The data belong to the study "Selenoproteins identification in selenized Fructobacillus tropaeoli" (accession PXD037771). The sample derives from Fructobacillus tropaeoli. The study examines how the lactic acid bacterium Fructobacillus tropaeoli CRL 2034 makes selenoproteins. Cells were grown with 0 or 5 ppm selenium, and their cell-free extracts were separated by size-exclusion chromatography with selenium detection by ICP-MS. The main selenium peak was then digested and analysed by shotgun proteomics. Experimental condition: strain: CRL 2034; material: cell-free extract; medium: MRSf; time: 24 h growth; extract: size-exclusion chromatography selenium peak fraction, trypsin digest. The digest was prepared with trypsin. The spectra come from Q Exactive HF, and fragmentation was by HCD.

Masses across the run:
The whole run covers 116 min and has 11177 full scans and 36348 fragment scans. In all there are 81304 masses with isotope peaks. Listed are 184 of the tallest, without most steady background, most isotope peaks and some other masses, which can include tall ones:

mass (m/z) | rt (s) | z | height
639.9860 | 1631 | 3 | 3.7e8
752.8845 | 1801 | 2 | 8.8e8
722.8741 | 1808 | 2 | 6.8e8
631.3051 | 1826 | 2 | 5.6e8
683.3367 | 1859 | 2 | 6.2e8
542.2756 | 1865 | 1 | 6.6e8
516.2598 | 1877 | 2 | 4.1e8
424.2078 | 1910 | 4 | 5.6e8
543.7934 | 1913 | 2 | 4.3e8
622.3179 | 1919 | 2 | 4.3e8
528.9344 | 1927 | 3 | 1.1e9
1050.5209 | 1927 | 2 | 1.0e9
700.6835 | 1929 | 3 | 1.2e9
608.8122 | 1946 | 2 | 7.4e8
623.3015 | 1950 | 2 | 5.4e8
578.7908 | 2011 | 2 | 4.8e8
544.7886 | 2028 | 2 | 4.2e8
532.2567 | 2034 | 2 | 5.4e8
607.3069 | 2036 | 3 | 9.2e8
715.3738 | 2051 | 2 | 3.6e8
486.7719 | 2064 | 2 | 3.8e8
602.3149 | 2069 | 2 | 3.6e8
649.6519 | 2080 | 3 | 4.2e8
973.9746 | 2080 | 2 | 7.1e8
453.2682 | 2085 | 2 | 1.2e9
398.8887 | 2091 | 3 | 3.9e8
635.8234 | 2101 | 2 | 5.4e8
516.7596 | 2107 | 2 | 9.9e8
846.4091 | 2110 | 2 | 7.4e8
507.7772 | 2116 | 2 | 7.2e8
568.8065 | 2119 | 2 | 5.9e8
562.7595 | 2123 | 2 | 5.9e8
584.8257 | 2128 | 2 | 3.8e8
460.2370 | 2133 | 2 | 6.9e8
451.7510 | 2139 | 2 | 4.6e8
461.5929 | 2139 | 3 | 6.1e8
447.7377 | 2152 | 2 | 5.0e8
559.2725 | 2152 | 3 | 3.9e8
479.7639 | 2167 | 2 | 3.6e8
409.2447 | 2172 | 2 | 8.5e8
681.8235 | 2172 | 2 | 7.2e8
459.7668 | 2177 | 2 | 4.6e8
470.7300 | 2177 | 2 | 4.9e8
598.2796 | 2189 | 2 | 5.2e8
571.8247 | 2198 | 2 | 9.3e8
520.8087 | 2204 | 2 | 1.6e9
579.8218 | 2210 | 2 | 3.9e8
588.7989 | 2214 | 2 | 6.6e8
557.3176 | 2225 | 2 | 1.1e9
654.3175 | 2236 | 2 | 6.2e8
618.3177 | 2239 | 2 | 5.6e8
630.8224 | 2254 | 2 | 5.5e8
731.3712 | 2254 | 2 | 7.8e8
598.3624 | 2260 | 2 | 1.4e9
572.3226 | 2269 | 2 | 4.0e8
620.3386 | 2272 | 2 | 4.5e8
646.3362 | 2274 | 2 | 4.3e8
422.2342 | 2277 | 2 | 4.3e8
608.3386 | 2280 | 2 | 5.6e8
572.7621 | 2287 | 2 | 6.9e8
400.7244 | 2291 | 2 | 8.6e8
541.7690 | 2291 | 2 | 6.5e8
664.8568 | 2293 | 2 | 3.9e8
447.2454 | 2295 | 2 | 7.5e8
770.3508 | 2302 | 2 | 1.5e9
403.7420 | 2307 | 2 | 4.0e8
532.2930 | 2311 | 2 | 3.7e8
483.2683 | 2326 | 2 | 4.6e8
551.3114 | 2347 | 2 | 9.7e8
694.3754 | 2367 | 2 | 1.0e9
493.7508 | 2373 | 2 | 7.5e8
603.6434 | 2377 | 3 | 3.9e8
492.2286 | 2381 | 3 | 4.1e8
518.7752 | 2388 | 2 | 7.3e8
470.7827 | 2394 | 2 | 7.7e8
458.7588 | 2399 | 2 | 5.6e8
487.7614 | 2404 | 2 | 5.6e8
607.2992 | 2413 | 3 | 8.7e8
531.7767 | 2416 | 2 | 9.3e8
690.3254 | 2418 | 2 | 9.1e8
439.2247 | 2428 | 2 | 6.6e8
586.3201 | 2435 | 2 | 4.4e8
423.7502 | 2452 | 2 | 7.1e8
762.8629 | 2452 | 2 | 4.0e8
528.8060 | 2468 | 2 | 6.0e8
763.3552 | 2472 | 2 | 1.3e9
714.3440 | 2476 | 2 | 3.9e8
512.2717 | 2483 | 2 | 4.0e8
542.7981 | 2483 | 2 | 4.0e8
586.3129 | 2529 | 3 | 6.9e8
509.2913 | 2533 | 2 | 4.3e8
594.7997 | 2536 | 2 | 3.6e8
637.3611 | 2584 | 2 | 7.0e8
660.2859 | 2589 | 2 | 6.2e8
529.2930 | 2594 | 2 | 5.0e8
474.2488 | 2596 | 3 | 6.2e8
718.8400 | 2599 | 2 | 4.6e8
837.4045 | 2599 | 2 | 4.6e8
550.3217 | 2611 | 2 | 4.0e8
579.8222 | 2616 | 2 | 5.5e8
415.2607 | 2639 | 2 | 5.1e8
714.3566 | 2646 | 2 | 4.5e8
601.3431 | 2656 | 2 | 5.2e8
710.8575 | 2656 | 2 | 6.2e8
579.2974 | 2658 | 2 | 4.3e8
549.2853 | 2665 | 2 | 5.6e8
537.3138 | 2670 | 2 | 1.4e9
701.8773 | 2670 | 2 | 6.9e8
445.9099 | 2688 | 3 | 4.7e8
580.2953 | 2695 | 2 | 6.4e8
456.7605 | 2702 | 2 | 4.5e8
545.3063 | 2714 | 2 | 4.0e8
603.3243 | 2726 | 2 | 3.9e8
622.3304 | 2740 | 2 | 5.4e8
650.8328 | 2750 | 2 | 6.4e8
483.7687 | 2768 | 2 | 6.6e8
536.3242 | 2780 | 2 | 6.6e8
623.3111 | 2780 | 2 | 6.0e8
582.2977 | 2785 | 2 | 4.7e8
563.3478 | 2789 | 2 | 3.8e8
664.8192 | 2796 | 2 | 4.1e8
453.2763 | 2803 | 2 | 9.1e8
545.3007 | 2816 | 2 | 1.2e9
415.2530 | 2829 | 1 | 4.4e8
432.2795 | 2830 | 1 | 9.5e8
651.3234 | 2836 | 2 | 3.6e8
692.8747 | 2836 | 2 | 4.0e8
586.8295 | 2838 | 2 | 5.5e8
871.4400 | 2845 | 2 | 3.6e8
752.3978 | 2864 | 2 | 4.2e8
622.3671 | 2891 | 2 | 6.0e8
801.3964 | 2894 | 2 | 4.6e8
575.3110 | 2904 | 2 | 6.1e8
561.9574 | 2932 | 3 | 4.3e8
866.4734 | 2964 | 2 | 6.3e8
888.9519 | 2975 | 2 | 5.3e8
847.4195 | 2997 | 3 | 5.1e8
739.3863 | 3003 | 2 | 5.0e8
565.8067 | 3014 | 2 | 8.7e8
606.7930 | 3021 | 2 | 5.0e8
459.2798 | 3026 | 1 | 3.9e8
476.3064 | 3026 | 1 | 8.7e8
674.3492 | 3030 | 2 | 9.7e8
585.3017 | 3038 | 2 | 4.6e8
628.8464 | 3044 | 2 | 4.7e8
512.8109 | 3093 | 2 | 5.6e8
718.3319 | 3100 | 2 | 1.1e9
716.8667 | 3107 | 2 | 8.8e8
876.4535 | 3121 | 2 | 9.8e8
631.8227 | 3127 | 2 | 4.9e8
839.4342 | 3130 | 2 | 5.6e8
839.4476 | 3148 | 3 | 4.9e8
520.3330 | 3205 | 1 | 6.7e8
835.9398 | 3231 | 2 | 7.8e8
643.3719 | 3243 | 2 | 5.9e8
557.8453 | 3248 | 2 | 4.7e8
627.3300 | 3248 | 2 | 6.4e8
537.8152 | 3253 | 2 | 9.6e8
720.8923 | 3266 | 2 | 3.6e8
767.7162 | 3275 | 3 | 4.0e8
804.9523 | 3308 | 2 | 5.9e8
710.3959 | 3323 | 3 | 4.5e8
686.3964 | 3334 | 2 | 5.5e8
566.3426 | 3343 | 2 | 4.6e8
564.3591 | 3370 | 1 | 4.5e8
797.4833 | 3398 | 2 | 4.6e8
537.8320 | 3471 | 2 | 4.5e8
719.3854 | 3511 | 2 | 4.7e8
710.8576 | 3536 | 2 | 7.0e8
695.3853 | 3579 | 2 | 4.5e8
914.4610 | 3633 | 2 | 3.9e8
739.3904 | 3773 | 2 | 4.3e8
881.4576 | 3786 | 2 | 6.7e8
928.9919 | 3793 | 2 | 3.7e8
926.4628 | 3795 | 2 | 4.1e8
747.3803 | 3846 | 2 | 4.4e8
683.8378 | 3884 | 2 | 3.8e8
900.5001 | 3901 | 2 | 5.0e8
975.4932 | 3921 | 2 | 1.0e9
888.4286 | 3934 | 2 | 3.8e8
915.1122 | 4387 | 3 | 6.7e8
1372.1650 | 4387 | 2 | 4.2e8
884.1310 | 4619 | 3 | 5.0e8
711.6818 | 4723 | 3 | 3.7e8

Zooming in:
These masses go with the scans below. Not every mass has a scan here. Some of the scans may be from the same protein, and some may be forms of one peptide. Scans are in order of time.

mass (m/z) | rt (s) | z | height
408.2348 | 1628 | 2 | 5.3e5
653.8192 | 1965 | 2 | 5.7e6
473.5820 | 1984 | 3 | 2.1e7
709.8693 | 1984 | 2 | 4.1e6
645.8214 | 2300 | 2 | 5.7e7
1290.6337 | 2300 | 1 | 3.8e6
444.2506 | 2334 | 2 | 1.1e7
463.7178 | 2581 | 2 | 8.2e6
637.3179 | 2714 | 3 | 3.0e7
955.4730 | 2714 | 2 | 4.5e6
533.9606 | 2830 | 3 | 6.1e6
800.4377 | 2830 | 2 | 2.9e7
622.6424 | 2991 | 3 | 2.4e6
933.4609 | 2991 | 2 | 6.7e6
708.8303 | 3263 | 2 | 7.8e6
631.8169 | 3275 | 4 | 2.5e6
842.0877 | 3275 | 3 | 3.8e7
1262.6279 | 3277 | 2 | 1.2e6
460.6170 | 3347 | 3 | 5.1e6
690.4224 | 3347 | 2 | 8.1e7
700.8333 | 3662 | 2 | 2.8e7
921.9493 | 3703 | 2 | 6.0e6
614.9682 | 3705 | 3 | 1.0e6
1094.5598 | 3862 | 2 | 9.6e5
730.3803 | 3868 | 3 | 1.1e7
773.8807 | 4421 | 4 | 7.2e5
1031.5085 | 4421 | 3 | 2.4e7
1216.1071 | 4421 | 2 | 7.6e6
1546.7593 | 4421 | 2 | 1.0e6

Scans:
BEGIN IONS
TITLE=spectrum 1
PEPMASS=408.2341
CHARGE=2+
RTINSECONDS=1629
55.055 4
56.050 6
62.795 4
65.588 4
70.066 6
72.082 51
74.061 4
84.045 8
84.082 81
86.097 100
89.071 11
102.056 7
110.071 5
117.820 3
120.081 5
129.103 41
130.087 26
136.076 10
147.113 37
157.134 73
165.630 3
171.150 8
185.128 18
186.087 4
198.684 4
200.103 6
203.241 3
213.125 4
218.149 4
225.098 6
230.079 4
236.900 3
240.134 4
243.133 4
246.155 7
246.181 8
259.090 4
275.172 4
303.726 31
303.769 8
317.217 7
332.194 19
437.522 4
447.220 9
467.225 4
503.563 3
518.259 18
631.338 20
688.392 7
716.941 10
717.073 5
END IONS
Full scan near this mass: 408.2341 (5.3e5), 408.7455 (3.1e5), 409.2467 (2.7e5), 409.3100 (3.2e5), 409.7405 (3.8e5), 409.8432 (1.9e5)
Peak labels: imm. L/I (86.10) | imm. K-NH3 (84.08) | a2 (157.13) | y1-H2O (129.10) | y1 (147.11) | y1-NH3 (130.09) | y7 (631.34) | y4 (332.19) | b2 (185.13) | y6 (518.26) | y5 (447.22) | y2 (218.15) | y3 (275.17) | int(GGA) (186.09) | int(DGG) (230.08)
Rank 1: AIIADGGAK
Reliability: very high
Protein: Inosine 5'-monophosphate dehydrogenase (FTRO_0021870, A0A3F3H032)

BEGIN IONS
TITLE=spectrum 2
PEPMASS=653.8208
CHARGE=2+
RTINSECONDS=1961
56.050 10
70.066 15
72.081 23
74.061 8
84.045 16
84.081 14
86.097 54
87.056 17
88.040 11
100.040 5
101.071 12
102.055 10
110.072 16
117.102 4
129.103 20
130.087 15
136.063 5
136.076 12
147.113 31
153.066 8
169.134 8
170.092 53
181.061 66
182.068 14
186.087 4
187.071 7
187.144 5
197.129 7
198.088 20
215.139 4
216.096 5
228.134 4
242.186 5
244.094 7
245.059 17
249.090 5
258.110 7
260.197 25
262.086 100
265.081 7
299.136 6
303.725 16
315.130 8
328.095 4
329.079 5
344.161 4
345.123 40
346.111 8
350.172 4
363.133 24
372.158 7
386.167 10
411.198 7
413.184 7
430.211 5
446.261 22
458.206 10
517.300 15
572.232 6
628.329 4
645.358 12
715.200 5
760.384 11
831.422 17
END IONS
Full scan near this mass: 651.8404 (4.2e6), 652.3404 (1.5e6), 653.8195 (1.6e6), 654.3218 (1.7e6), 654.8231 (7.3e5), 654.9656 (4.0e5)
Peak labels: b2 (262.09) | imm. L/I (86.10) | b3-H2O (345.12) | y1 (147.11) | y2 (260.20) | b3 (363.13) | y4 (446.26) | b2-CH4SO (198.09) | y1-H2O (129.10) | a1 (87.06) | b2-NH3 (245.06) | y8 (831.42) | imm. E-H2O (84.05) | y1-NH3 (130.09) | y5 (517.30) | imm. K-NH3 (84.08) | imm. Q (101.07) | y6 (645.36) | imm. D (88.04) | y7 (760.38) | b4-H2O (458.21) | imm. E (102.06) | int(ADQA) (386.17) | int(ADQ) (315.13) | imm. T (74.06) | b3-NH3 (346.11) | int(AGE) (258.11) | int(DQ) (244.09) | int(AD) (187.07) | int(TI-H2O) (197.13) | b3-CH4SO (299.14) | int(TI-CO) (187.14) | int(M[+15.9949]T) (249.09) | y2-H2O (242.19) | int(DQ-CO) (216.10) | y6-NH3 (628.33) | int(TI) (215.14)
Rank 1: NM[+15.9949]TIADQAGEIK
Reliability: very high
Protein: Inosine 5'-monophosphate dehydrogenase (FTRO_0021870, A0A3F3H032)

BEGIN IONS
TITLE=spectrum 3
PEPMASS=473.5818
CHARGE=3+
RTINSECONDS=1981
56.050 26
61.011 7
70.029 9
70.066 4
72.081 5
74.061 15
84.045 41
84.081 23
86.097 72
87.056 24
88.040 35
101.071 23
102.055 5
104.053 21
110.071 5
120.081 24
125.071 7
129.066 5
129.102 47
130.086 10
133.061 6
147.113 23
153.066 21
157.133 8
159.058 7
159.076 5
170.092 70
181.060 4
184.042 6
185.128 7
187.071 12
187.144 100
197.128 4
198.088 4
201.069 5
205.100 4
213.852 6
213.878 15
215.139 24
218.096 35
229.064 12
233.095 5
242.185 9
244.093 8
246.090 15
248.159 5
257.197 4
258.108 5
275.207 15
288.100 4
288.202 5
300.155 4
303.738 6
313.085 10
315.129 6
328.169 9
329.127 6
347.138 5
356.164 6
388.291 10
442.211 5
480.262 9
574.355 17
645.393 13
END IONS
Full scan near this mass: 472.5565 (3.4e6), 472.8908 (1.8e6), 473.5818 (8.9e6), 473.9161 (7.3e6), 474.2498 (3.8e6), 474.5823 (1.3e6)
Peak labels: imm. L/I (86.10) | y1-H2O (129.10) | imm. E-H2O (84.05) | imm. D (88.04) | a2 (218.10) | a1 (87.06) | imm. Q (101.07) | y1 (147.11) | imm. K-NH3 (84.08) | imm. M (104.05) | y5 (574.36) | y1 2+ (74.06) | b2 (246.09) | y2 (275.21) | y6 (645.39) | b2-NH3 (229.06) | y1-NH3 (130.09) | y3 (388.29) | y9 2+ (480.26) | b3-H2O (329.13) | int(ADQ) (315.13) | b3 (347.14) | int(AGE) (258.11) | imm. E (102.06) | b4-H2O (442.21) | y2-H2O (257.20) | int(IAD) (300.16)
Rank 1: NMTIADQAGEIKK
Reliability: very high
Protein: Inosine 5'-monophosphate dehydrogenase (FTRO_0021870, A0A3F3H032)

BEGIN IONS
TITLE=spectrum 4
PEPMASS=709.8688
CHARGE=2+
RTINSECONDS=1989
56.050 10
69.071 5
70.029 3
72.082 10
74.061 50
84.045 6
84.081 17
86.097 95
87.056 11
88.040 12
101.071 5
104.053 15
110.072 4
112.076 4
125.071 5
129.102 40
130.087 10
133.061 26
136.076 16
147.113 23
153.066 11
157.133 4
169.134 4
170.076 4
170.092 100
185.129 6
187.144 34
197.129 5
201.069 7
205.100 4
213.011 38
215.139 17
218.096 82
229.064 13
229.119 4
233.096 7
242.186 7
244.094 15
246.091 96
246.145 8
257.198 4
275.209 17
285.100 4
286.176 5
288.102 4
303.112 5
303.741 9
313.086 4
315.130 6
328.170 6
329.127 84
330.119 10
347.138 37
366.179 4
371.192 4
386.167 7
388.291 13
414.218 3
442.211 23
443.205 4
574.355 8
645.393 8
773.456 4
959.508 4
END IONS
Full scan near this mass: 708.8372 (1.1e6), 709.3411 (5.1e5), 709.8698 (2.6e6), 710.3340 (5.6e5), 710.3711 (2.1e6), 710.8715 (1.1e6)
The same neutral mass as scan 3, in a different charge state and at about the same time. The peaks in common include that scan's b2, b3, y1, y2, y3, y5 and y6.
Peak labels: b2 (246.09) | imm. L/I (86.10) | b3-H2O (329.13) | a2 (218.10) | imm. T (74.06) | y1-H2O (129.10) | b3 (347.14) | int(TI-CO) (187.14) | y1 (147.11) | b4-H2O (442.21) | y2 (275.21) | int(TI) (215.14) | imm. K-NH3 (84.08) | imm. M (104.05) | int(DQ) (244.09) | y3 (388.29) | b2-NH3 (229.06) | imm. D (88.04) | a1 (87.06) | y1-NH3 (130.09) | y5 (574.36) | y6 (645.39) | int(IK) (242.19) | int(ADQA) (386.17) | int(MT) (233.10) | int(ADQ) (315.13) | int(IA) (185.13) | imm. E-H2O (84.05) | imm. Q (101.07) | int(TIA) (286.18) | int(TI-H2O) (197.13) | y7 (773.46) | int(AGEI) (371.19) | y9 (959.51) | int(MT-CO) (205.10) | y2-H2O (257.20) | int(IA-CO) (157.13)
Rank 1: NMTIADQAGEIKK
Reliability: very high
Protein: Inosine 5'-monophosphate dehydrogenase (FTRO_0021870, A0A3F3H032)

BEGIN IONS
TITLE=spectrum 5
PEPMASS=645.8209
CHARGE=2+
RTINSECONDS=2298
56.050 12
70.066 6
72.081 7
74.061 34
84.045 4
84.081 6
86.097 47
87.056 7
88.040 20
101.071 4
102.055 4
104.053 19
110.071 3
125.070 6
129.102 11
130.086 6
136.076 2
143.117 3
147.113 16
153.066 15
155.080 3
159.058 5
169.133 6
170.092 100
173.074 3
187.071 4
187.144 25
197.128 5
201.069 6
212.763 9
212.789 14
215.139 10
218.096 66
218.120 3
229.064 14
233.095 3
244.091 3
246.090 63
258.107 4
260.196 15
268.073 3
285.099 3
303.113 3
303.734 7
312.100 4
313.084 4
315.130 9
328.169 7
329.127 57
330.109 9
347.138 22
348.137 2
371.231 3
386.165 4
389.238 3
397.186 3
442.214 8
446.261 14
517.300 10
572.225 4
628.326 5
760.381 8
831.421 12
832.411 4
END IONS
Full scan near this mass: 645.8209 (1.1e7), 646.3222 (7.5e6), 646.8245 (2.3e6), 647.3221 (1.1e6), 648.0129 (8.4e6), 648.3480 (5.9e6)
Compared with scan 2, the neutral mass is about 16.00 Da lighter. The peaks in common include scan 2's y1, y2, y4, y5, y7 and y8. Shifted by that mass: scan 2's b2 to 246.09, b3 to 347.14.
Peak labels: a2 (218.10) | b2 (246.09) | b3-H2O (329.13) | imm. L/I (86.10) | imm. T (74.06) | int(TI-CO) (187.14) | b3 (347.14) | imm. D (88.04) | imm. M (104.05) | y1 (147.11) | y2 (260.20) | b2-NH3 (229.06) | y4 (446.26) | y8 (831.42) | y1-H2O (129.10) | int(TI) (215.14) | y5 (517.30) | b3-NH3 (330.11) | int(ADQ) (315.13) | y7 (760.38) | b4-H2O (442.21) | a1 (87.06) | y1-NH3 (130.09) | imm. K-NH3 (84.08) | int(TI-H2O) (197.13) | y6-NH3 (628.33) | int(AGE) (258.11) | imm. Q (101.07) | imm. E-H2O (84.05) | int(ADQA) (386.17) | imm. E (102.06) | int(AD) (187.07) | int(MT) (233.10) | y3 (389.24) | y3-H2O (371.23) | int(DQ) (244.09)
Rank 1: NMTIADQAGEIK
Reliability: very high
Protein: Inosine 5'-monophosphate dehydrogenase (FTRO_0021870, A0A3F3H032)

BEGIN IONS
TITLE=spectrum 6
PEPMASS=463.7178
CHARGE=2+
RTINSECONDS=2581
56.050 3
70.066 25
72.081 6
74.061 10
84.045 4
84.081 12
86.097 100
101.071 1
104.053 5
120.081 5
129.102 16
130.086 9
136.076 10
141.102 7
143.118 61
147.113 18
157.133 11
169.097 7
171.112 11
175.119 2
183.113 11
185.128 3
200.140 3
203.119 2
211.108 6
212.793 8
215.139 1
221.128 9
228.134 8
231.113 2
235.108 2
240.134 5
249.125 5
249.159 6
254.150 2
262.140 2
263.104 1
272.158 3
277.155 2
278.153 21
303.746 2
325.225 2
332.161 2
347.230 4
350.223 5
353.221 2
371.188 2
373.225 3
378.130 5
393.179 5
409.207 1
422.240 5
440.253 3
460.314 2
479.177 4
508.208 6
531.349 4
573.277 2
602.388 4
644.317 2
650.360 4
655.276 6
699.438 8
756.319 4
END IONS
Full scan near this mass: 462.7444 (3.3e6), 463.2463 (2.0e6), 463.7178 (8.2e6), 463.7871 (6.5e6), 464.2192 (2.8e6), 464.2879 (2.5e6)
Peak labels: imm. L/I (86.10) | a2 (143.12) | y2 (278.15) | y1 (147.11) | y1-H2O (129.10) | imm. K-NH3 (84.08) | b2 (171.11) | imm. T (74.06) | y1-NH3 (130.09) | y4 (508.21) | y5 (655.28) | imm. F (120.08) | imm. M (104.05) | int(FDD) (378.13) | y3 (393.18) | y6 (756.32) | int(TFDD) (479.18) | b3 (272.16) | b3-H2O (254.15) | int(FD-CO) (235.11) | int(FD) (263.10) | int(LT) (215.14)
Rank 1: GLTFDDMK
Reliability: very high
Protein: Inosine 5'-monophosphate dehydrogenase (FTRO_0021870, A0A3F3H032)

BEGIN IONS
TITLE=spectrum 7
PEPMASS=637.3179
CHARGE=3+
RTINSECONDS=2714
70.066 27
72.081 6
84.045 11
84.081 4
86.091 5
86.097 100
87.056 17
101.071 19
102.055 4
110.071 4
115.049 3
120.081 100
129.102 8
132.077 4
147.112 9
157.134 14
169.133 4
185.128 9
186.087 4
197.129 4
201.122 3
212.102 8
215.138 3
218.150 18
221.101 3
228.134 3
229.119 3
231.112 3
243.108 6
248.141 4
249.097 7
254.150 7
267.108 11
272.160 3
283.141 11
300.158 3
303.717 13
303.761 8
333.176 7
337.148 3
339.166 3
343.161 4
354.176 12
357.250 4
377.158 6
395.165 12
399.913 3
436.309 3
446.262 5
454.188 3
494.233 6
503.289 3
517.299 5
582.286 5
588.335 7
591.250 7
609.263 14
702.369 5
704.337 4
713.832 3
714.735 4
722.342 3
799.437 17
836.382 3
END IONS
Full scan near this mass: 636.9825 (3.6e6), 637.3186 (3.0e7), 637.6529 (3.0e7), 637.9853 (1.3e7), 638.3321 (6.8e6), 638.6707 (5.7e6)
Peak labels: imm. F (120.08) | imm. L/I (86.10) | imm. P (70.07) | imm. Q (101.07) | y2 (218.15) | imm. N (87.06) | y8 (799.44) | int(AL-CO) (157.13) | b5 (609.26) | b3 (395.17) | int(PNAA) (354.18) | int(PNA) (283.14) | imm. E-H2O (84.05) | b2 (267.11) | y1 (147.11) | int(AL) (185.13) | y1-H2O (129.10) | int(PN) (212.10) | b5-H2O (591.25) | y3 (333.18) | b2-H2O (249.10) | y6 (588.34) | b4 (494.23) | imm. V (72.08) | b3-H2O (377.16) | int(NQ) (243.11) | y5 (517.30) | y7 (702.37) | int(PNAALD) (582.29) | y4 (446.26) | int(QVD) (343.16) | int(NA) (186.09) | a1 (102.06) | imm. K-NH3 (84.08) | imm. H (110.07) | b6-H2O (704.34) | b6 (722.34) | y2-NH3 (201.12) | b7 (836.38) | int(QV) (228.13) | int(DL) (229.12)
Rank 1: EHQVDLNQFPNAALDAK
Reliability: very high
Protein: Inosine 5'-monophosphate dehydrogenase (FTRO_0021870, A0A3F3H032)

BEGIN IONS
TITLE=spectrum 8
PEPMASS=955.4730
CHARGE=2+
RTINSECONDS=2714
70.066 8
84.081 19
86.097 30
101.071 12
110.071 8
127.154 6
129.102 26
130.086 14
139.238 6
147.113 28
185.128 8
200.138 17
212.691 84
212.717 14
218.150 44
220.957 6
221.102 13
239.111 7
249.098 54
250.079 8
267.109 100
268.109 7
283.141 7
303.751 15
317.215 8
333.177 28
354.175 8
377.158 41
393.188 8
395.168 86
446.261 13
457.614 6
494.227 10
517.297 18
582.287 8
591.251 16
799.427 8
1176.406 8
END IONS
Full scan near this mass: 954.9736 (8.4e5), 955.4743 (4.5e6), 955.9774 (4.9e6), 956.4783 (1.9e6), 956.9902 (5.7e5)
Same neutral mass as scan 7, in a different charge state and at about the same time. Shared peaks include scan 7's b2, b3, y1, y2, y3, y4, y5 and y8.
Peak labels: b2 (267.11) | b3 (395.17) | b2-H2O (249.10) | y2 (218.15) | b3-H2O (377.16) | imm. L/I (86.10) | y3 (333.18) | y1 (147.11) | y1-H2O (129.10) | imm. K-NH3 (84.08) | y5 (517.30) | y2-H2O (200.14) | b5-H2O (591.25) | y1-NH3 (130.09) | y4 (446.26) | imm. Q (101.07) | y8 (799.43) | imm. P (70.07) | int(PNAA) (354.18) | int(AL) (185.13) | int(PNAALD) (582.29) | imm. H (110.07) | int(PNA) (283.14) | a2 (239.11)
Rank 1: EHQVDLNQFPNAALDAK
Reliability: very high
Protein: Inosine 5'-monophosphate dehydrogenase (FTRO_0021870, A0A3F3H032)

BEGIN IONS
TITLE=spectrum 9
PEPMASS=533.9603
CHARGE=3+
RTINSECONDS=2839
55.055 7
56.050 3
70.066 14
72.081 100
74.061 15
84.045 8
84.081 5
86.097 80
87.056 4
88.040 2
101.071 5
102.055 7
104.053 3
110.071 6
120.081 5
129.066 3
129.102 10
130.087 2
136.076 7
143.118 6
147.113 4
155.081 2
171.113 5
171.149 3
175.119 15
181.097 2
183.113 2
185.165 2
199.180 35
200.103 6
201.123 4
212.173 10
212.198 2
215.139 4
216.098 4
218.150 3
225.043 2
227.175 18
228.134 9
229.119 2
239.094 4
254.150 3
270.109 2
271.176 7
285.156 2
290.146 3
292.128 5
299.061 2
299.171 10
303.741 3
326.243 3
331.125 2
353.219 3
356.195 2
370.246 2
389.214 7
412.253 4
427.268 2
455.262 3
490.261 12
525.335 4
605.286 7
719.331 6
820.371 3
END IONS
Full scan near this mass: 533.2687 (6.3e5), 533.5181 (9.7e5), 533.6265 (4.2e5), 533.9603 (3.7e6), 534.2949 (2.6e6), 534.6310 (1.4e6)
Peak labels: imm. V (72.08) | imm. L/I (86.10) | a2 (199.18) | b2 (227.18) | imm. T (74.06) | y1 (175.12) | y4 (490.26) | int(VAGA) (299.17) | int(VAG) (228.13) | y5 (605.29) | y3 (389.21) | int(VA-CO) (143.12) | y6 (719.33) | int(AGA) (200.10) | int(AG-CO) (101.07) | int(VA) (171.11) | imm. N (87.06) | int(VT) (201.12) | b6 (525.34) | int(TN) (216.10) | y7 (820.37) | y2 (290.15) | b3 (326.24) | int(AG) (129.07) | imm. D (88.04) | int(TND) (331.13) | int(VT-H2O) (183.11) | int(GAVG) (285.16)
Rank 1: LIVAGAVGVTNDTVDR
Reliability: very high
Protein: Inosine 5'-monophosphate dehydrogenase (FTRO_0021870, A0A3F3H032)

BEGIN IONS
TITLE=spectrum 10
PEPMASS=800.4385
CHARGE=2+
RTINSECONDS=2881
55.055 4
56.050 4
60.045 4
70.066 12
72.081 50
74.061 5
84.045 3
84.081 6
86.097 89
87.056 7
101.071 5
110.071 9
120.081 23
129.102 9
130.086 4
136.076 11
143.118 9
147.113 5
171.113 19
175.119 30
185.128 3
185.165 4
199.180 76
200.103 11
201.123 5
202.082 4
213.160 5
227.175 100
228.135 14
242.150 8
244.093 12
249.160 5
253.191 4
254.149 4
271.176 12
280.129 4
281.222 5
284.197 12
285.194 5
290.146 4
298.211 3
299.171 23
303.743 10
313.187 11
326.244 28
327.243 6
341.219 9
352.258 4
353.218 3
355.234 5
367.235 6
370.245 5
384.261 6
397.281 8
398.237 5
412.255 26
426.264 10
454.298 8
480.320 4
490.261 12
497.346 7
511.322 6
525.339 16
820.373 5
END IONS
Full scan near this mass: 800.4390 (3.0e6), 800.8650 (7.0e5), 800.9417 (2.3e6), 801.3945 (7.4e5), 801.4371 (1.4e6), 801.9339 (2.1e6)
Same neutral mass as scan 9, in a different charge state. The peaks in common include that scan's b2, b3, b6, y1, y2, y4 and y7.
Peak labels: b2 (227.18) | imm. L/I (86.10) | a2 (199.18) | imm. V (72.08) | y1 (175.12) | b3 (326.24) | int(VAGA) (299.17) | int(VA) (171.11) | b6 (525.34) | int(VAG) (228.14) | y4 (490.26) | int(IVA) (284.20) | int(AGA) (200.10) | int(VA-CO) (143.12) | int(IVAG) (341.22) | b4 (397.28) | b5 (454.30) | imm. N (87.06) | a6 (497.35) | y7 (820.37) | int(VT) (201.12) | int(IV) (213.16) | imm. T (74.06) | y2 (290.15) | int(IV-CO) (185.17)
Rank 1: LIVAGAVGVTNDTVDR
Reliability: very high
Protein: Inosine 5'-monophosphate dehydrogenase (FTRO_0021870, A0A3F3H032)

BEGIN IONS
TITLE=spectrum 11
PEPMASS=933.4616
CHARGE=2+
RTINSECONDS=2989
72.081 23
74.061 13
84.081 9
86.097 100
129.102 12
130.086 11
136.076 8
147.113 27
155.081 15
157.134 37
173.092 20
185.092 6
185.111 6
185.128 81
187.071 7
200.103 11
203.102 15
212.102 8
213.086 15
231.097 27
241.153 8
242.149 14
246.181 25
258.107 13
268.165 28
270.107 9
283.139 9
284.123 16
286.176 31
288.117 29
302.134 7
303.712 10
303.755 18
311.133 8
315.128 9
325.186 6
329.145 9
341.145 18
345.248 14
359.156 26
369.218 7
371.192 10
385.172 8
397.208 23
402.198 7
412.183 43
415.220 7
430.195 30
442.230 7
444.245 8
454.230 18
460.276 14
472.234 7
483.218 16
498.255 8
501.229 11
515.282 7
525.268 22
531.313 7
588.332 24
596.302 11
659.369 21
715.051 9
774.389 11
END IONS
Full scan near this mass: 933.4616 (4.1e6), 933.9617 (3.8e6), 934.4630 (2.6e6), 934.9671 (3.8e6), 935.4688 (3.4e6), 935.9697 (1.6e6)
Peak labels: imm. L/I (86.10) | b2 (185.13) | a2 (157.13) | b3 (286.18) | int(TEG) (288.12) | b3-H2O (268.17) | y1 (147.11) | int(TE) (231.10) | int(ATEG) (359.16) | y2 (246.18) | y6 (588.33) | imm. V (72.08) | b4-H2O (397.21) | b6-H2O (525.27) | y7 (659.37) | int(AT) (173.09) | b5-H2O (454.23) | int(ATE-H2O) (284.12) | int(TE-H2O) (213.09) | int(AT-H2O) (155.08) | int(TE-CO) (203.10) | y3 (345.25) | y4 (460.28) | imm. T (74.06) | int(EGA) (258.11) | y1-H2O (129.10) | y8 (774.39) | b7-H2O (596.30) | y1-NH3 (130.09) | int(GAA) (200.10) | int(TEG-H2O) (270.11) | imm. K-NH3 (84.08) | int(EGAA) (329.15) | int(DAGA) (315.13) | a5 (444.25) | imm. Y (136.08) | int(ATE) (302.13) | b4 (415.22) | int(EG) (187.07) | b5 (472.23) | y5 (531.31)
Rank 1: IATEGAASDLYDAGADVVK
Reliability: very high
Protein: Inosine 5'-monophosphate dehydrogenase (FTRO_0021870, A0A3F3H032)

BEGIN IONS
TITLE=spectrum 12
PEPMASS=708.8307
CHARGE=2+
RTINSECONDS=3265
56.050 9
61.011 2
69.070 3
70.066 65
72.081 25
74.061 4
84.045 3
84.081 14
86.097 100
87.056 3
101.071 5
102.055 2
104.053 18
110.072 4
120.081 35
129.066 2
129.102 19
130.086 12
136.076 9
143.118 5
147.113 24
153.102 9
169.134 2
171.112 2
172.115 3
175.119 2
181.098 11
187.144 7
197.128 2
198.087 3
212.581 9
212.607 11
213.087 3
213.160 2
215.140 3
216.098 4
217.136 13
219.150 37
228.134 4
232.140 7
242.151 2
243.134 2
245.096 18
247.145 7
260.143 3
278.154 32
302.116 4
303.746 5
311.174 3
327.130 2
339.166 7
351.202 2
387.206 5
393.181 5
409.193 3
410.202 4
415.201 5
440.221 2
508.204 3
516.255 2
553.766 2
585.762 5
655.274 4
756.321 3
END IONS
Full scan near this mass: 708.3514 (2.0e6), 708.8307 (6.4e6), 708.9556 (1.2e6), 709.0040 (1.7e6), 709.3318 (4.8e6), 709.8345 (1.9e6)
Relative to scan 6, the neutral mass is about 490.23 Da heavier. The peaks in common include scan 6's y1, y2, y3, y4, y5 and y6.
Peak labels: imm. L/I (86.10) | imm. P (70.07) | a2 (219.15) | imm. F (120.08) | y2 (278.15) | imm. V (72.08) | y1 (147.11) | y1-H2O (129.10) | imm. M (104.05) | int(PM[+15.9949]) (245.10) | imm. K-NH3 (84.08) | y1-NH3 (130.09) | int(LT-CO) (187.14) | b2 (247.15) | int(GL-CO) (143.12) | y10 2+ (585.76) | y3 (393.18) | int(PM[+15.9949]GL) (415.20) | int(PM[+15.9949]G) (302.12) | y5 (655.27) | imm. T (74.06) | y6 (756.32) | int(LT) (215.14) | y2-H2O (260.14) | y4 (508.20) | int(GL) (171.11) | int(VP) (197.13) | int(VP-CO) (169.13) | y10-CH4SO 2+ (553.77)
Rank 1: FVPM[+15.9949]GLTFDDMK
Reliability: very high
Protein: Inosine 5'-monophosphate dehydrogenase (FTRO_0021870, A0A3F3H032)

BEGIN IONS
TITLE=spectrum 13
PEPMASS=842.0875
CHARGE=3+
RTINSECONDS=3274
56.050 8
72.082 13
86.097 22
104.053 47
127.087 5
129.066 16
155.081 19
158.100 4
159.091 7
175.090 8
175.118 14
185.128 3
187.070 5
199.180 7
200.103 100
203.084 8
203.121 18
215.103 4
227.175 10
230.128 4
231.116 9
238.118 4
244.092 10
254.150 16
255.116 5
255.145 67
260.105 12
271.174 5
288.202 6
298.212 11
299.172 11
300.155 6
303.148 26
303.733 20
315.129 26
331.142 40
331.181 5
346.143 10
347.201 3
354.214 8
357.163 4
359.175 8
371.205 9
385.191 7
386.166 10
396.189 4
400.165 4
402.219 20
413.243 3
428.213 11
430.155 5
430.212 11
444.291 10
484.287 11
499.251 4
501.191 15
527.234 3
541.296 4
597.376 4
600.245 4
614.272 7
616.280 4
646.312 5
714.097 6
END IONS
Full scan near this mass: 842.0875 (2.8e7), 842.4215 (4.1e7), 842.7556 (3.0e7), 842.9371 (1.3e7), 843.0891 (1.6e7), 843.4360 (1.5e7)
Peak labels: b3 (200.10) | imm. M (104.05) | b4 (331.14) | int(DAGA) (315.13) | a4 (303.15) | imm. L/I (86.10) | a5 (402.22) | b2 (129.07) | y1 (175.12) | imm. V (72.08) | int(GAM) (260.11) | int(AII) (298.21) | b5 (430.21) | int(DAG) (244.09) | y4 (444.29) | int(MVD) (346.14) | int(GAMV) (359.18) | y2 (288.20) | int(DAI) (300.16) | y2-NH3 (271.17) | b7 (616.28)
Rank 1: AGAMVDAGADAIILDSAHGQSEGVLR
Reliability: high
Protein: Inosine 5'-monophosphate dehydrogenase (FTRO_0021870, A0A3F3H032)

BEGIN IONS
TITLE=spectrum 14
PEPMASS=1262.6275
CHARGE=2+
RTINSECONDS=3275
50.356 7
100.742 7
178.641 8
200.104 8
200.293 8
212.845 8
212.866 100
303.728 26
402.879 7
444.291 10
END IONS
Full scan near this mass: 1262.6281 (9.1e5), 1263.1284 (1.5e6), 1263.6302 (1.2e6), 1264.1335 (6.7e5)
Peak labels: y4 (444.29) | b3 (200.10)
Rank 1: AGAMVDAGADAIILDSAHGQSEGVLR
Reliability: low
Protein: Inosine 5'-monophosphate dehydrogenase (FTRO_0021870, A0A3F3H032), if the peptide is right

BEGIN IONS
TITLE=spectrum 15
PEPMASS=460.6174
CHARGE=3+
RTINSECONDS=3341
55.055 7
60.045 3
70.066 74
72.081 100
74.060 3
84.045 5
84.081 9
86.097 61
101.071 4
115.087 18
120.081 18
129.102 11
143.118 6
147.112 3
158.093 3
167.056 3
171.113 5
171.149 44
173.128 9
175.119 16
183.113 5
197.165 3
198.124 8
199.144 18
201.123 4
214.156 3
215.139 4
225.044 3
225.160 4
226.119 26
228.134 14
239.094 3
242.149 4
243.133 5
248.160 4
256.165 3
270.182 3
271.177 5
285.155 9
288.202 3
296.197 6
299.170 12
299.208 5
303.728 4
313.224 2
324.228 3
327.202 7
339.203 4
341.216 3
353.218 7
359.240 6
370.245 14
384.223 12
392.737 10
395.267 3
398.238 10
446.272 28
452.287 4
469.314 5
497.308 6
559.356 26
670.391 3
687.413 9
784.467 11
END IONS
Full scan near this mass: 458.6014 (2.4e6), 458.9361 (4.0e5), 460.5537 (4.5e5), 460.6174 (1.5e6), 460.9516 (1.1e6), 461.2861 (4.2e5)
Peak labels: imm. V (72.08) | imm. P (70.07) | imm. L/I (86.10) | a2 (171.15) | y4 (446.27) | y5 (559.36) | int(PQ) (226.12) | b2 (199.14) | y1 (175.12) | int(VAG) (228.13) | y7-NH3 2+ (384.22) | int(AGIG) (299.17) | y7 (784.47) | y7 2+ (392.74) | int(LS-CO) (173.13) | y6 (687.41) | int(PQ-CO) (198.12) | b4 (327.20) | b6 (497.31) | y3 (359.24) | int(VA-CO) (143.12) | int(VA) (171.11) | int(LS-H2O) (183.11) | y2-NH3 (271.18) | a6 (469.31) | a4 (299.21) | imm. Q-NH3 (84.05) | int(PQL) (339.20) | imm. Q (101.07) | int(QL) (242.15) | int(LS) (201.12) | b3 (270.18) | imm. S (60.05) | y6-NH3 (670.39) | y2 (288.20) | int(QL-CO) (214.16) | y1-NH3 (158.09) | int(VAGI) (341.22)
Rank 1: VVAGIGVPQLSAIR
Reliability: very high
Protein: Inosine 5'-monophosphate dehydrogenase (FTRO_0021870, A0A3F3H032)

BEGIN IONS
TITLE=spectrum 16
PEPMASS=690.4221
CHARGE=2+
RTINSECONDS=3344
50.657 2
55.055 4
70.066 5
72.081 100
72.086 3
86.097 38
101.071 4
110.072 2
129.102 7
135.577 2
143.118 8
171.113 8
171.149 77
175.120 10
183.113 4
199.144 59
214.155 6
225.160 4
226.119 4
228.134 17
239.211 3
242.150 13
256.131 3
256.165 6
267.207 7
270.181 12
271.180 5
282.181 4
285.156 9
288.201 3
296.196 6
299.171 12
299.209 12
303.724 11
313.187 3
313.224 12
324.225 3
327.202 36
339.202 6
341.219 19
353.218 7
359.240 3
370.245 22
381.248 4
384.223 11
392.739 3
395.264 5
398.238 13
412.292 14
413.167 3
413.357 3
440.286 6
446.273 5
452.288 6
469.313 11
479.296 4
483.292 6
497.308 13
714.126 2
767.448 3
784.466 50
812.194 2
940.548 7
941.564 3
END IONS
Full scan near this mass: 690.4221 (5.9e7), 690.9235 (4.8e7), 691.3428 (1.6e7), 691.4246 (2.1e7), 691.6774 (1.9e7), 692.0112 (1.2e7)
The same neutral mass as scan 15, at another charge and at about the same time. Shared peaks include that scan's b4, b6, y1, y2, y3, y4, y7 and y7 2+.
Peak labels: imm. V (72.08) | a2 (171.15) | b2 (199.14) | y7 (784.47) | imm. L/I (86.10) | b4 (327.20) | int(VAGI) (341.22) | int(VAG) (228.13) | a5 (412.29) | int(QL) (242.15) | b6 (497.31) | int(AGIG) (299.17) | a4 (299.21) | b3 (270.18) | a6 (469.31) | y7-NH3 2+ (384.22) | y1 (175.12) | int(VA) (171.11) | int(VA-CO) (143.12) | y9 (940.55) | int(PQL) (339.20) | b5 (440.29) | int(QL-CO) (214.16) | y2-NH3 (271.18) | imm. P (70.07) | y4 (446.27) | b6-H2O (479.30) | int(PQ) (226.12) | imm. Q (101.07) | y7 2+ (392.74) | y3 (359.24) | y2 (288.20) | y7-NH3 (767.45)
Rank 1: VVAGIGVPQLSAIR
Reliability: very high
Protein: Inosine 5'-monophosphate dehydrogenase (FTRO_0021870, A0A3F3H032)

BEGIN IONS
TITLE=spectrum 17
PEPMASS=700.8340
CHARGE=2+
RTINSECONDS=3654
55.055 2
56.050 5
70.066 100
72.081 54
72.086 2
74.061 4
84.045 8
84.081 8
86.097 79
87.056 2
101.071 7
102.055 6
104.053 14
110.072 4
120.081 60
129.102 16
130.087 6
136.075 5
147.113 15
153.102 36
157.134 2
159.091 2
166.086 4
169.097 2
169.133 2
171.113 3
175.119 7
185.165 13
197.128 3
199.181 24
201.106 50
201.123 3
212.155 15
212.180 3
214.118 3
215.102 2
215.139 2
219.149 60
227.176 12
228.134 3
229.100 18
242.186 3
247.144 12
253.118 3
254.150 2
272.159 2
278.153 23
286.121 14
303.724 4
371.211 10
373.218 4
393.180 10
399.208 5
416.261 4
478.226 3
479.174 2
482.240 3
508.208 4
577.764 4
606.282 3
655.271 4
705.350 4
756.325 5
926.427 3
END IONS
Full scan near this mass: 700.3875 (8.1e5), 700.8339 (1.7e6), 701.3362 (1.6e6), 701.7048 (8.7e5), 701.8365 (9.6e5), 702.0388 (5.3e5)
Against scan 12, this peptide measures about 15.99 Da lighter. The peaks in common include that scan's b2, y1, y2, y3, y4, y5 and y6. Moved by the same mass, divided by the ion's charge: scan 12's y10 2+ to 577.76.
Peak labels: imm. P (70.07) | imm. L/I (86.10) | imm. F (120.08) | a2 (219.15) | imm. V (72.08) | int(PM-CO) (201.11) | y2 (278.15) | int(PM) (229.10) | y1-H2O (129.10) | y1 (147.11) | int(PMG) (286.12) | imm. M (104.05) | b2 (247.14) | y3 (393.18) | imm. K-NH3 (84.08) | y1-NH3 (130.09) | int(PMGL) (399.21) | y6 (756.33) | y5 (655.27) | y4 (508.21) | y10 2+ (577.76) | imm. T (74.06) | y8 (926.43) | int(VP) (197.13) | int(GL) (171.11) | int(VP-CO) (169.13) | int(TFDD) (479.17) | int(GLT) (272.16) | int(LT) (215.14) | int(GLT-H2O) (254.15)
Rank 1: FVPMGLTFDDMK
Reliability: very high
Protein: Inosine 5'-monophosphate dehydrogenase (FTRO_0021870, A0A3F3H032)

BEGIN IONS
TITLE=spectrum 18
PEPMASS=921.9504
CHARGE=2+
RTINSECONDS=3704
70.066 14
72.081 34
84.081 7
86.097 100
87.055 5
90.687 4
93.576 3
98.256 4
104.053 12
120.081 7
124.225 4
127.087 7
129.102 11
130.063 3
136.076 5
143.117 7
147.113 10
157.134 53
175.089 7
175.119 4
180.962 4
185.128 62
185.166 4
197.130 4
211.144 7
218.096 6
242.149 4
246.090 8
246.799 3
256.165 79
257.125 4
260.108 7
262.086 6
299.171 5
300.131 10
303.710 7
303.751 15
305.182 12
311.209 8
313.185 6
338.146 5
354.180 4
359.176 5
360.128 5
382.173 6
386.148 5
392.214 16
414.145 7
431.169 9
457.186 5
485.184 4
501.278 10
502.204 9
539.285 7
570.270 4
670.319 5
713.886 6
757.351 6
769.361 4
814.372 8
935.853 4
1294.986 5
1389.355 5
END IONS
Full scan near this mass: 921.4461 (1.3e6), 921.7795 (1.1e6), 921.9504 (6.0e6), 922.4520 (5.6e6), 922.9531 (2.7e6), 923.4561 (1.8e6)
Peak labels: imm. L/I (86.10) | b3 (256.17) | b2 (185.13) | a2 (157.13) | imm. V (72.08) | y4 (392.21) | y3 (305.18) | imm. M (104.05) | y1-H2O (129.10) | int(GGNA) (300.13) | y1 (147.11) | y8 (814.37) | int(MGG) (246.09) | int(AMG) (260.11) | y5 (539.29) | imm. K-NH3 (84.08) | imm. F (120.08) | y7 (757.35) | imm. N (87.06) | y6 (670.32)
Rank 1: AIAMGGNAVMLGSMFSGTK
Reliability: very high
Protein: Inosine 5'-monophosphate dehydrogenase (FTRO_0021870, A0A3F3H032)

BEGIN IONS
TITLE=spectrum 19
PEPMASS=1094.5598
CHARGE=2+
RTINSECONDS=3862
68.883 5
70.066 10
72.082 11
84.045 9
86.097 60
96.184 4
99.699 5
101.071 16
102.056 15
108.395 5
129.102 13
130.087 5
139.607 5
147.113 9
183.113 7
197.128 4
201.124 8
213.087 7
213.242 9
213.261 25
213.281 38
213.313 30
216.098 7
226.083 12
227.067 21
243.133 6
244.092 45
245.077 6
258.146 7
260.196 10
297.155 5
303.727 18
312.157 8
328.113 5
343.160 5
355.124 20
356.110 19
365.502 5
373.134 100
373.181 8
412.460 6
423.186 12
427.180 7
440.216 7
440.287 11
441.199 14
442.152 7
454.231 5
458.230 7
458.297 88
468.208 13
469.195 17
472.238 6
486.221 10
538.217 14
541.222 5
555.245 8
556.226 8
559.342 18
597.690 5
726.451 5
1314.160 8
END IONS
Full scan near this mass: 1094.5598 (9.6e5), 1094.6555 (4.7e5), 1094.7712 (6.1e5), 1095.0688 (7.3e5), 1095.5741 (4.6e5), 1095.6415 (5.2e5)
Peak labels: b3 (373.13) | y4 (458.30) | imm. L/I (86.10) | b2 (244.09) | b2-NH3 (227.07) | b3-H2O (355.12) | b3-NH3 (356.11) | y5 (559.34) | b4-NH3 (469.20) | a1 (101.07) | imm. E (102.06) | b4-H2O (468.21) | y1-H2O (129.10) | b2-H2O (226.08) | imm. V (72.08) | y4-H2O (440.29) | b4 (486.22) | y2 (260.20) | imm. P (70.07) | y1 (147.11) | imm. E-H2O (84.05) | int(IS) (201.12) | b5-NH3 (556.23) | b5-H2O (555.25) | int(IS-H2O) (183.11) | a2 (216.10) | int(AVS) (258.15) | int(EI) (243.13) | int(DE) (245.08) | y1-NH3 (130.09)
Rank 1: QDEISVDAVSLETELTPTLK
Reliability: high
Protein: Inosine 5'-monophosphate dehydrogenase (FTRO_0021870, A0A3F3H032)

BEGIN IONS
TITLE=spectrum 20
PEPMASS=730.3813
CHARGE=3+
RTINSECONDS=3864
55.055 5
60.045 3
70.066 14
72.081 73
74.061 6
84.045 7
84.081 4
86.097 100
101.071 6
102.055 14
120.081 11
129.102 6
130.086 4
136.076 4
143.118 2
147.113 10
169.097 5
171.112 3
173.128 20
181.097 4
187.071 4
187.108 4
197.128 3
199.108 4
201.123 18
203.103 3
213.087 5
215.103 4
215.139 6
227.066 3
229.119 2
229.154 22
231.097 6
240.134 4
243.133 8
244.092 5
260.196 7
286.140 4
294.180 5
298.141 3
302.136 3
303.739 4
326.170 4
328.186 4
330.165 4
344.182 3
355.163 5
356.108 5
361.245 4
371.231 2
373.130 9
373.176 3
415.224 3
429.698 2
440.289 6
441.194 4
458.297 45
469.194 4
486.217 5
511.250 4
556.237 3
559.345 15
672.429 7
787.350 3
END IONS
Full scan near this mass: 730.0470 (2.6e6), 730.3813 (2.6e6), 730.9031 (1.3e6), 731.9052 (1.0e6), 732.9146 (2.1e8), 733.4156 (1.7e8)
Peak labels: imm. L/I (86.10) | imm. V (72.08) | y4 (458.30) | int(IS-CO) (173.13) | int(IS) (201.12) | y5 (559.35) | imm. P (70.07) | imm. E (102.06) | y1 (147.11) | int(EI) (243.13) | imm. E-H2O (84.05) | y2 (260.20) | y6 (672.43) | int(ET) (231.10) | y1 2+ (74.06) | int(LT) (215.14) | y1-H2O (129.10) | y4-H2O (440.29) | a1 (101.07) | b2 (244.09) | int(ET-H2O) (213.09) | int(SV-H2O) (169.10) | b4 (486.22) | b3-NH3 (356.11) | int(EIS) (330.17) | int(VDA) (286.14) | int(TP) (199.11) | int(SV) (187.11) | int(VD) (215.10) | y1-NH3 (130.09) | imm. K-NH3 (84.08) | int(TP-H2O) (181.10) | int(DA) (187.07) | y3 (361.25) | int(LET-H2O) (326.17) | b4-NH3 (469.19) | b2-NH3 (227.07) | int(ET-CO) (203.10) | int(SVD) (302.14) | imm. S (60.05) | int(LET) (344.18) | int(LT-H2O) (197.13) | int(AV) (171.11) | b7 (787.35) | int(AV-CO) (143.12) | int(AVSL) (371.23)
Rank 1: QDEISVDAVSLETELTPTLK isolated at M+1
Reliability: very high
Protein: Inosine 5'-monophosphate dehydrogenase (FTRO_0021870, A0A3F3H032)

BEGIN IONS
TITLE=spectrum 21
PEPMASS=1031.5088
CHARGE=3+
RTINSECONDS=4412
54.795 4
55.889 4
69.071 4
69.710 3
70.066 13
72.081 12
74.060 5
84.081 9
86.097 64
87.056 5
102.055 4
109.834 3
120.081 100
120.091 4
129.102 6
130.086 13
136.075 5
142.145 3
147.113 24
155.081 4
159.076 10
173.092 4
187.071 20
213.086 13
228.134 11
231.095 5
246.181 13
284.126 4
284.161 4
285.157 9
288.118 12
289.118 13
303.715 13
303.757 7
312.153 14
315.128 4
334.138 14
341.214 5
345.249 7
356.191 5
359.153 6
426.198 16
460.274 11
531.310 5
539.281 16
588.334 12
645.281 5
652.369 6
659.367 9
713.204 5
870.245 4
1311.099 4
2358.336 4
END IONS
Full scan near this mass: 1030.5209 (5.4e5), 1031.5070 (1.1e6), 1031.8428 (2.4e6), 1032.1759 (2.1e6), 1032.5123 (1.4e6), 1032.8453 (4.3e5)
Compared with scan 11, this peptide measures about 1226.60 Da heavier. The peaks in common include that scan's y1, y2, y3, y4, y5, y6 and y7.
Peak labels: imm. F (120.08) | imm. L/I (86.10) | y1 (147.11) | b2 (187.07) | int(PDVN) (426.20) | int(PDVNI) (539.28) | int(PDV) (312.15) | b3 (334.14) | y2 (246.18) | int(PD) (213.09) | y1-NH3 (130.09) | imm. P (70.07) | int(TEG) (288.12) | imm. V (72.08) | y6 (588.33) | y4 (460.27) | int(NI) (228.13) | a2 (159.08) | imm. K-NH3 (84.08) | int(GNI) (285.16) | y7 (659.37) | y3 (345.25) | int(PDVNII) (652.37) | int(ATEG) (359.15) | y1-H2O (129.10) | b6 (645.28) | imm. Y (136.08) | y5 (531.31) | int(IAGN) (356.19) | imm. N (87.06) | y1 2+ (74.06) | int(TE) (231.10) | int(AT) (173.09) | int(DAGA) (315.13) | imm. E (102.06) | int(AT-H2O) (155.08)
Rank 1: DAFPDVNIIAGNIATEGAASDLYDAGADVVK
Reliability: high
Protein: Inosine 5'-monophosphate dehydrogenase (FTRO_0021870, A0A3F3H032)

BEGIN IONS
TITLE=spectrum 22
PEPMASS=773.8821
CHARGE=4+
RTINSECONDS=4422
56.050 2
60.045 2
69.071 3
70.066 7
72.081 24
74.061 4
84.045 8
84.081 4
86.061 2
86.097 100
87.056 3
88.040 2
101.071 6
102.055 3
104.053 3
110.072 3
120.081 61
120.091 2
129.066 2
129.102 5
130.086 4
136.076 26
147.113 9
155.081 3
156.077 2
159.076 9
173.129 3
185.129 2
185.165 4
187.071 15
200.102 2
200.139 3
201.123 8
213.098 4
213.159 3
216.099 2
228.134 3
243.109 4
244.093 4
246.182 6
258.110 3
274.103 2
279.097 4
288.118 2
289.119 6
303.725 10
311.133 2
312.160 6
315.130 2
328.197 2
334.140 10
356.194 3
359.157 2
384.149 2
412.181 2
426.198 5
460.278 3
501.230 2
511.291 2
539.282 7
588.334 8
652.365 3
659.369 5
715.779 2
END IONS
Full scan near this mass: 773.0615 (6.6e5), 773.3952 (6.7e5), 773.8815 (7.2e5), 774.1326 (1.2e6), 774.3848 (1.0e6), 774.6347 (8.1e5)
The same neutral mass as scan 21, in a different charge state and at about the same time. The peaks in common include that scan's b2, b3, y1, y1 2+, y2, y4, y6 and y7.
Peak labels: imm. L/I (86.10) | imm. F (120.08) | imm. Y (136.08) | imm. V (72.08) | b2 (187.07) | b3 (334.14) | y1 (147.11) | a2 (159.08) | imm. E-H2O (84.05) | y6 (588.33) | imm. P (70.07) | int(PDVNI) (539.28) | y2 (246.18) | int(AG-CO) (101.07) | y1-H2O (129.10) | int(PDVN) (426.20) | y7 (659.37) | imm. K-NH3 (84.08) | y1-NH3 (130.09) | int(AGN) (243.11) | y1 2+ (74.06) | int(YD) (279.10) | int(DAG) (244.09) | y3 2+ (173.13) | int(PDVNII) (652.37) | int(IAGN) (356.19) | int(NI-CO) (200.14) | imm. N (87.06) | y4 (460.28) | imm. E (102.06) | int(EGA) (258.11) | int(NI) (228.13) | int(IA) (185.13) | int(AG) (129.07) | int(GAA) (200.10) | imm. S (60.05) | int(TEG) (288.12) | int(DAGA) (315.13) | a1 (88.04) | int(ATEG) (359.16) | int(ASD) (274.10)
Rank 1: DAFPDVNIIAGNIATEGAASDLYDAGADVVK
Reliability: high
Protein: Inosine 5'-monophosphate dehydrogenase (FTRO_0021870, A0A3F3H032)

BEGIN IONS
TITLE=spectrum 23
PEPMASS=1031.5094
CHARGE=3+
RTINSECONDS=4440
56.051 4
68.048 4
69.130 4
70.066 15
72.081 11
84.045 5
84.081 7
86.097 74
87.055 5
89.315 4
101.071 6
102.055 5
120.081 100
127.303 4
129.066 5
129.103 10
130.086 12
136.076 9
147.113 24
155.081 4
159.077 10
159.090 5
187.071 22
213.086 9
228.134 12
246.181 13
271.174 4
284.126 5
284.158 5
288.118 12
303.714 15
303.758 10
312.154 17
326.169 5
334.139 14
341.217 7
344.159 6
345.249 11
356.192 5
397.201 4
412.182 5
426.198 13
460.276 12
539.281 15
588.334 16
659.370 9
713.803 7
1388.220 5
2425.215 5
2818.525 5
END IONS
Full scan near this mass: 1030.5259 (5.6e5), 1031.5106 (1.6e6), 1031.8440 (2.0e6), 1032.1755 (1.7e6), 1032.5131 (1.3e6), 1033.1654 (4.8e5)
Same precursor as scan 21 and at about the same time. The peaks in common include scan 21's b2, b3, y1, y2, y3, y4, y6 and y7.
Peak labels: imm. F (120.08) | imm. L/I (86.10) | y1 (147.11) | b2 (187.07) | int(PDV) (312.15) | y6 (588.33) | imm. P (70.07) | int(PDVNI) (539.28) | b3 (334.14) | y2 (246.18) | int(PDVN) (426.20) | y1-NH3 (130.09) | y4 (460.28) | int(TEG) (288.12) | int(NI) (228.13) | imm. V (72.08) | y3 (345.25) | a2 (159.08) | y1-H2O (129.10) | int(PD) (213.09) | y7 (659.37) | imm. Y (136.08) | imm. K-NH3 (84.08) | int(NII) (341.22) | int(AG-CO) (101.07) | imm. E-H2O (84.05) | int(AG) (129.07) | imm. E (102.06) | imm. N (87.06) | int(IAGN) (356.19)
Rank 1: DAFPDVNIIAGNIATEGAASDLYDAGADVVK
Reliability: high
Protein: Inosine 5'-monophosphate dehydrogenase (FTRO_0021870, A0A3F3H032)

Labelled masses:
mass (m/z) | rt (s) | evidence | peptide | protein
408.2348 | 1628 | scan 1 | AIIADGGAK | Inosine 5'-monophosphate dehydrogenase (A0A3F3H032)
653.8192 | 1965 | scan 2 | NM[+15.9949]TIADQAGEIK | Inosine 5'-monophosphate dehydrogenase (A0A3F3H032)
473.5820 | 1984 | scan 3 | NMTIADQAGEIKK | Inosine 5'-monophosphate dehydrogenase (A0A3F3H032)
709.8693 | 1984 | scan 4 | NMTIADQAGEIKK | Inosine 5'-monophosphate dehydrogenase (A0A3F3H032)
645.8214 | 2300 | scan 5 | NMTIADQAGEIK | Inosine 5'-monophosphate dehydrogenase (A0A3F3H032)
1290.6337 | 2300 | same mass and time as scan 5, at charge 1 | NMTIADQAGEIK | Inosine 5'-monophosphate dehydrogenase (A0A3F3H032)
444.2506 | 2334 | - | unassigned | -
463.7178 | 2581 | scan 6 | GLTFDDMK | Inosine 5'-monophosphate dehydrogenase (A0A3F3H032)
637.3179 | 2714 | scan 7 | EHQVDLNQFPNAALDAK | Inosine 5'-monophosphate dehydrogenase (A0A3F3H032)
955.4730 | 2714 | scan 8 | EHQVDLNQFPNAALDAK | Inosine 5'-monophosphate dehydrogenase (A0A3F3H032)
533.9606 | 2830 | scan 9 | LIVAGAVGVTNDTVDR | Inosine 5'-monophosphate dehydrogenase (A0A3F3H032)
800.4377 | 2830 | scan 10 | LIVAGAVGVTNDTVDR | Inosine 5'-monophosphate dehydrogenase (A0A3F3H032)
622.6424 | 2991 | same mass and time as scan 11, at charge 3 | IATEGAASDLYDAGADVVK | Inosine 5'-monophosphate dehydrogenase (A0A3F3H032)
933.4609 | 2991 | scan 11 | IATEGAASDLYDAGADVVK | Inosine 5'-monophosphate dehydrogenase (A0A3F3H032)
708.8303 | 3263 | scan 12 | FVPM[+15.9949]GLTFDDMK | Inosine 5'-monophosphate dehydrogenase (A0A3F3H032)
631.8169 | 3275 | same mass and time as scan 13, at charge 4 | AGAMVDAGADAIILDSAHGQSEGVLR | Inosine 5'-monophosphate dehydrogenase (A0A3F3H032)
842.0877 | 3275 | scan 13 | AGAMVDAGADAIILDSAHGQSEGVLR | Inosine 5'-monophosphate dehydrogenase (A0A3F3H032)
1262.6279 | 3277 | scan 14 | AGAMVDAGADAIILDSAHGQSEGVLR (uncertain) | Inosine 5'-monophosphate dehydrogenase (A0A3F3H032), if the peptide is right
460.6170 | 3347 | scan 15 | VVAGIGVPQLSAIR | Inosine 5'-monophosphate dehydrogenase (A0A3F3H032)
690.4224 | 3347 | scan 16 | VVAGIGVPQLSAIR | Inosine 5'-monophosphate dehydrogenase (A0A3F3H032)
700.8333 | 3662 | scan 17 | FVPMGLTFDDMK | Inosine 5'-monophosphate dehydrogenase (A0A3F3H032)
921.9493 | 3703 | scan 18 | AIAMGGNAVMLGSMFSGTK | Inosine 5'-monophosphate dehydrogenase (A0A3F3H032)
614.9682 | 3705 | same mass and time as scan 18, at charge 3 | AIAMGGNAVMLGSMFSGTK | Inosine 5'-monophosphate dehydrogenase (A0A3F3H032)
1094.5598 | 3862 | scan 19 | QDEISVDAVSLETELTPTLK | Inosine 5'-monophosphate dehydrogenase (A0A3F3H032)
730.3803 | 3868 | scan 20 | QDEISVDAVSLETELTPTLK isolated at M+1 | Inosine 5'-monophosphate dehydrogenase (A0A3F3H032)
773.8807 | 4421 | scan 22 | DAFPDVNIIAGNIATEGAASDLYDAGADVVK | Inosine 5'-monophosphate dehydrogenase (A0A3F3H032)
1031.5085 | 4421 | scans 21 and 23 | DAFPDVNIIAGNIATEGAASDLYDAGADVVK | Inosine 5'-monophosphate dehydrogenase (A0A3F3H032)
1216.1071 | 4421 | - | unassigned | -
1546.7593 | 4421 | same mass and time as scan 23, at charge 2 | DAFPDVNIIAGNIATEGAASDLYDAGADVVK | Inosine 5'-monophosphate dehydrogenase (A0A3F3H032)

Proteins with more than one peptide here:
- Scans 1, 2, 3, 4, 5, 6, 7, 8, 9, 10, 11, 12, 13, 15, 16, 17, 18, 19, 20, 21, 22 and 23: 13 peptides of Inosine 5'-monophosphate dehydrogenase (FTRO_0021870, A0A3F3H032). These scans cover residues 10-21, 27-46, 80-92, 95-111, 114-155, 162-192, 205-218, 230-238 and 246-264 of its 370 residues. Scan 14 may belong here too.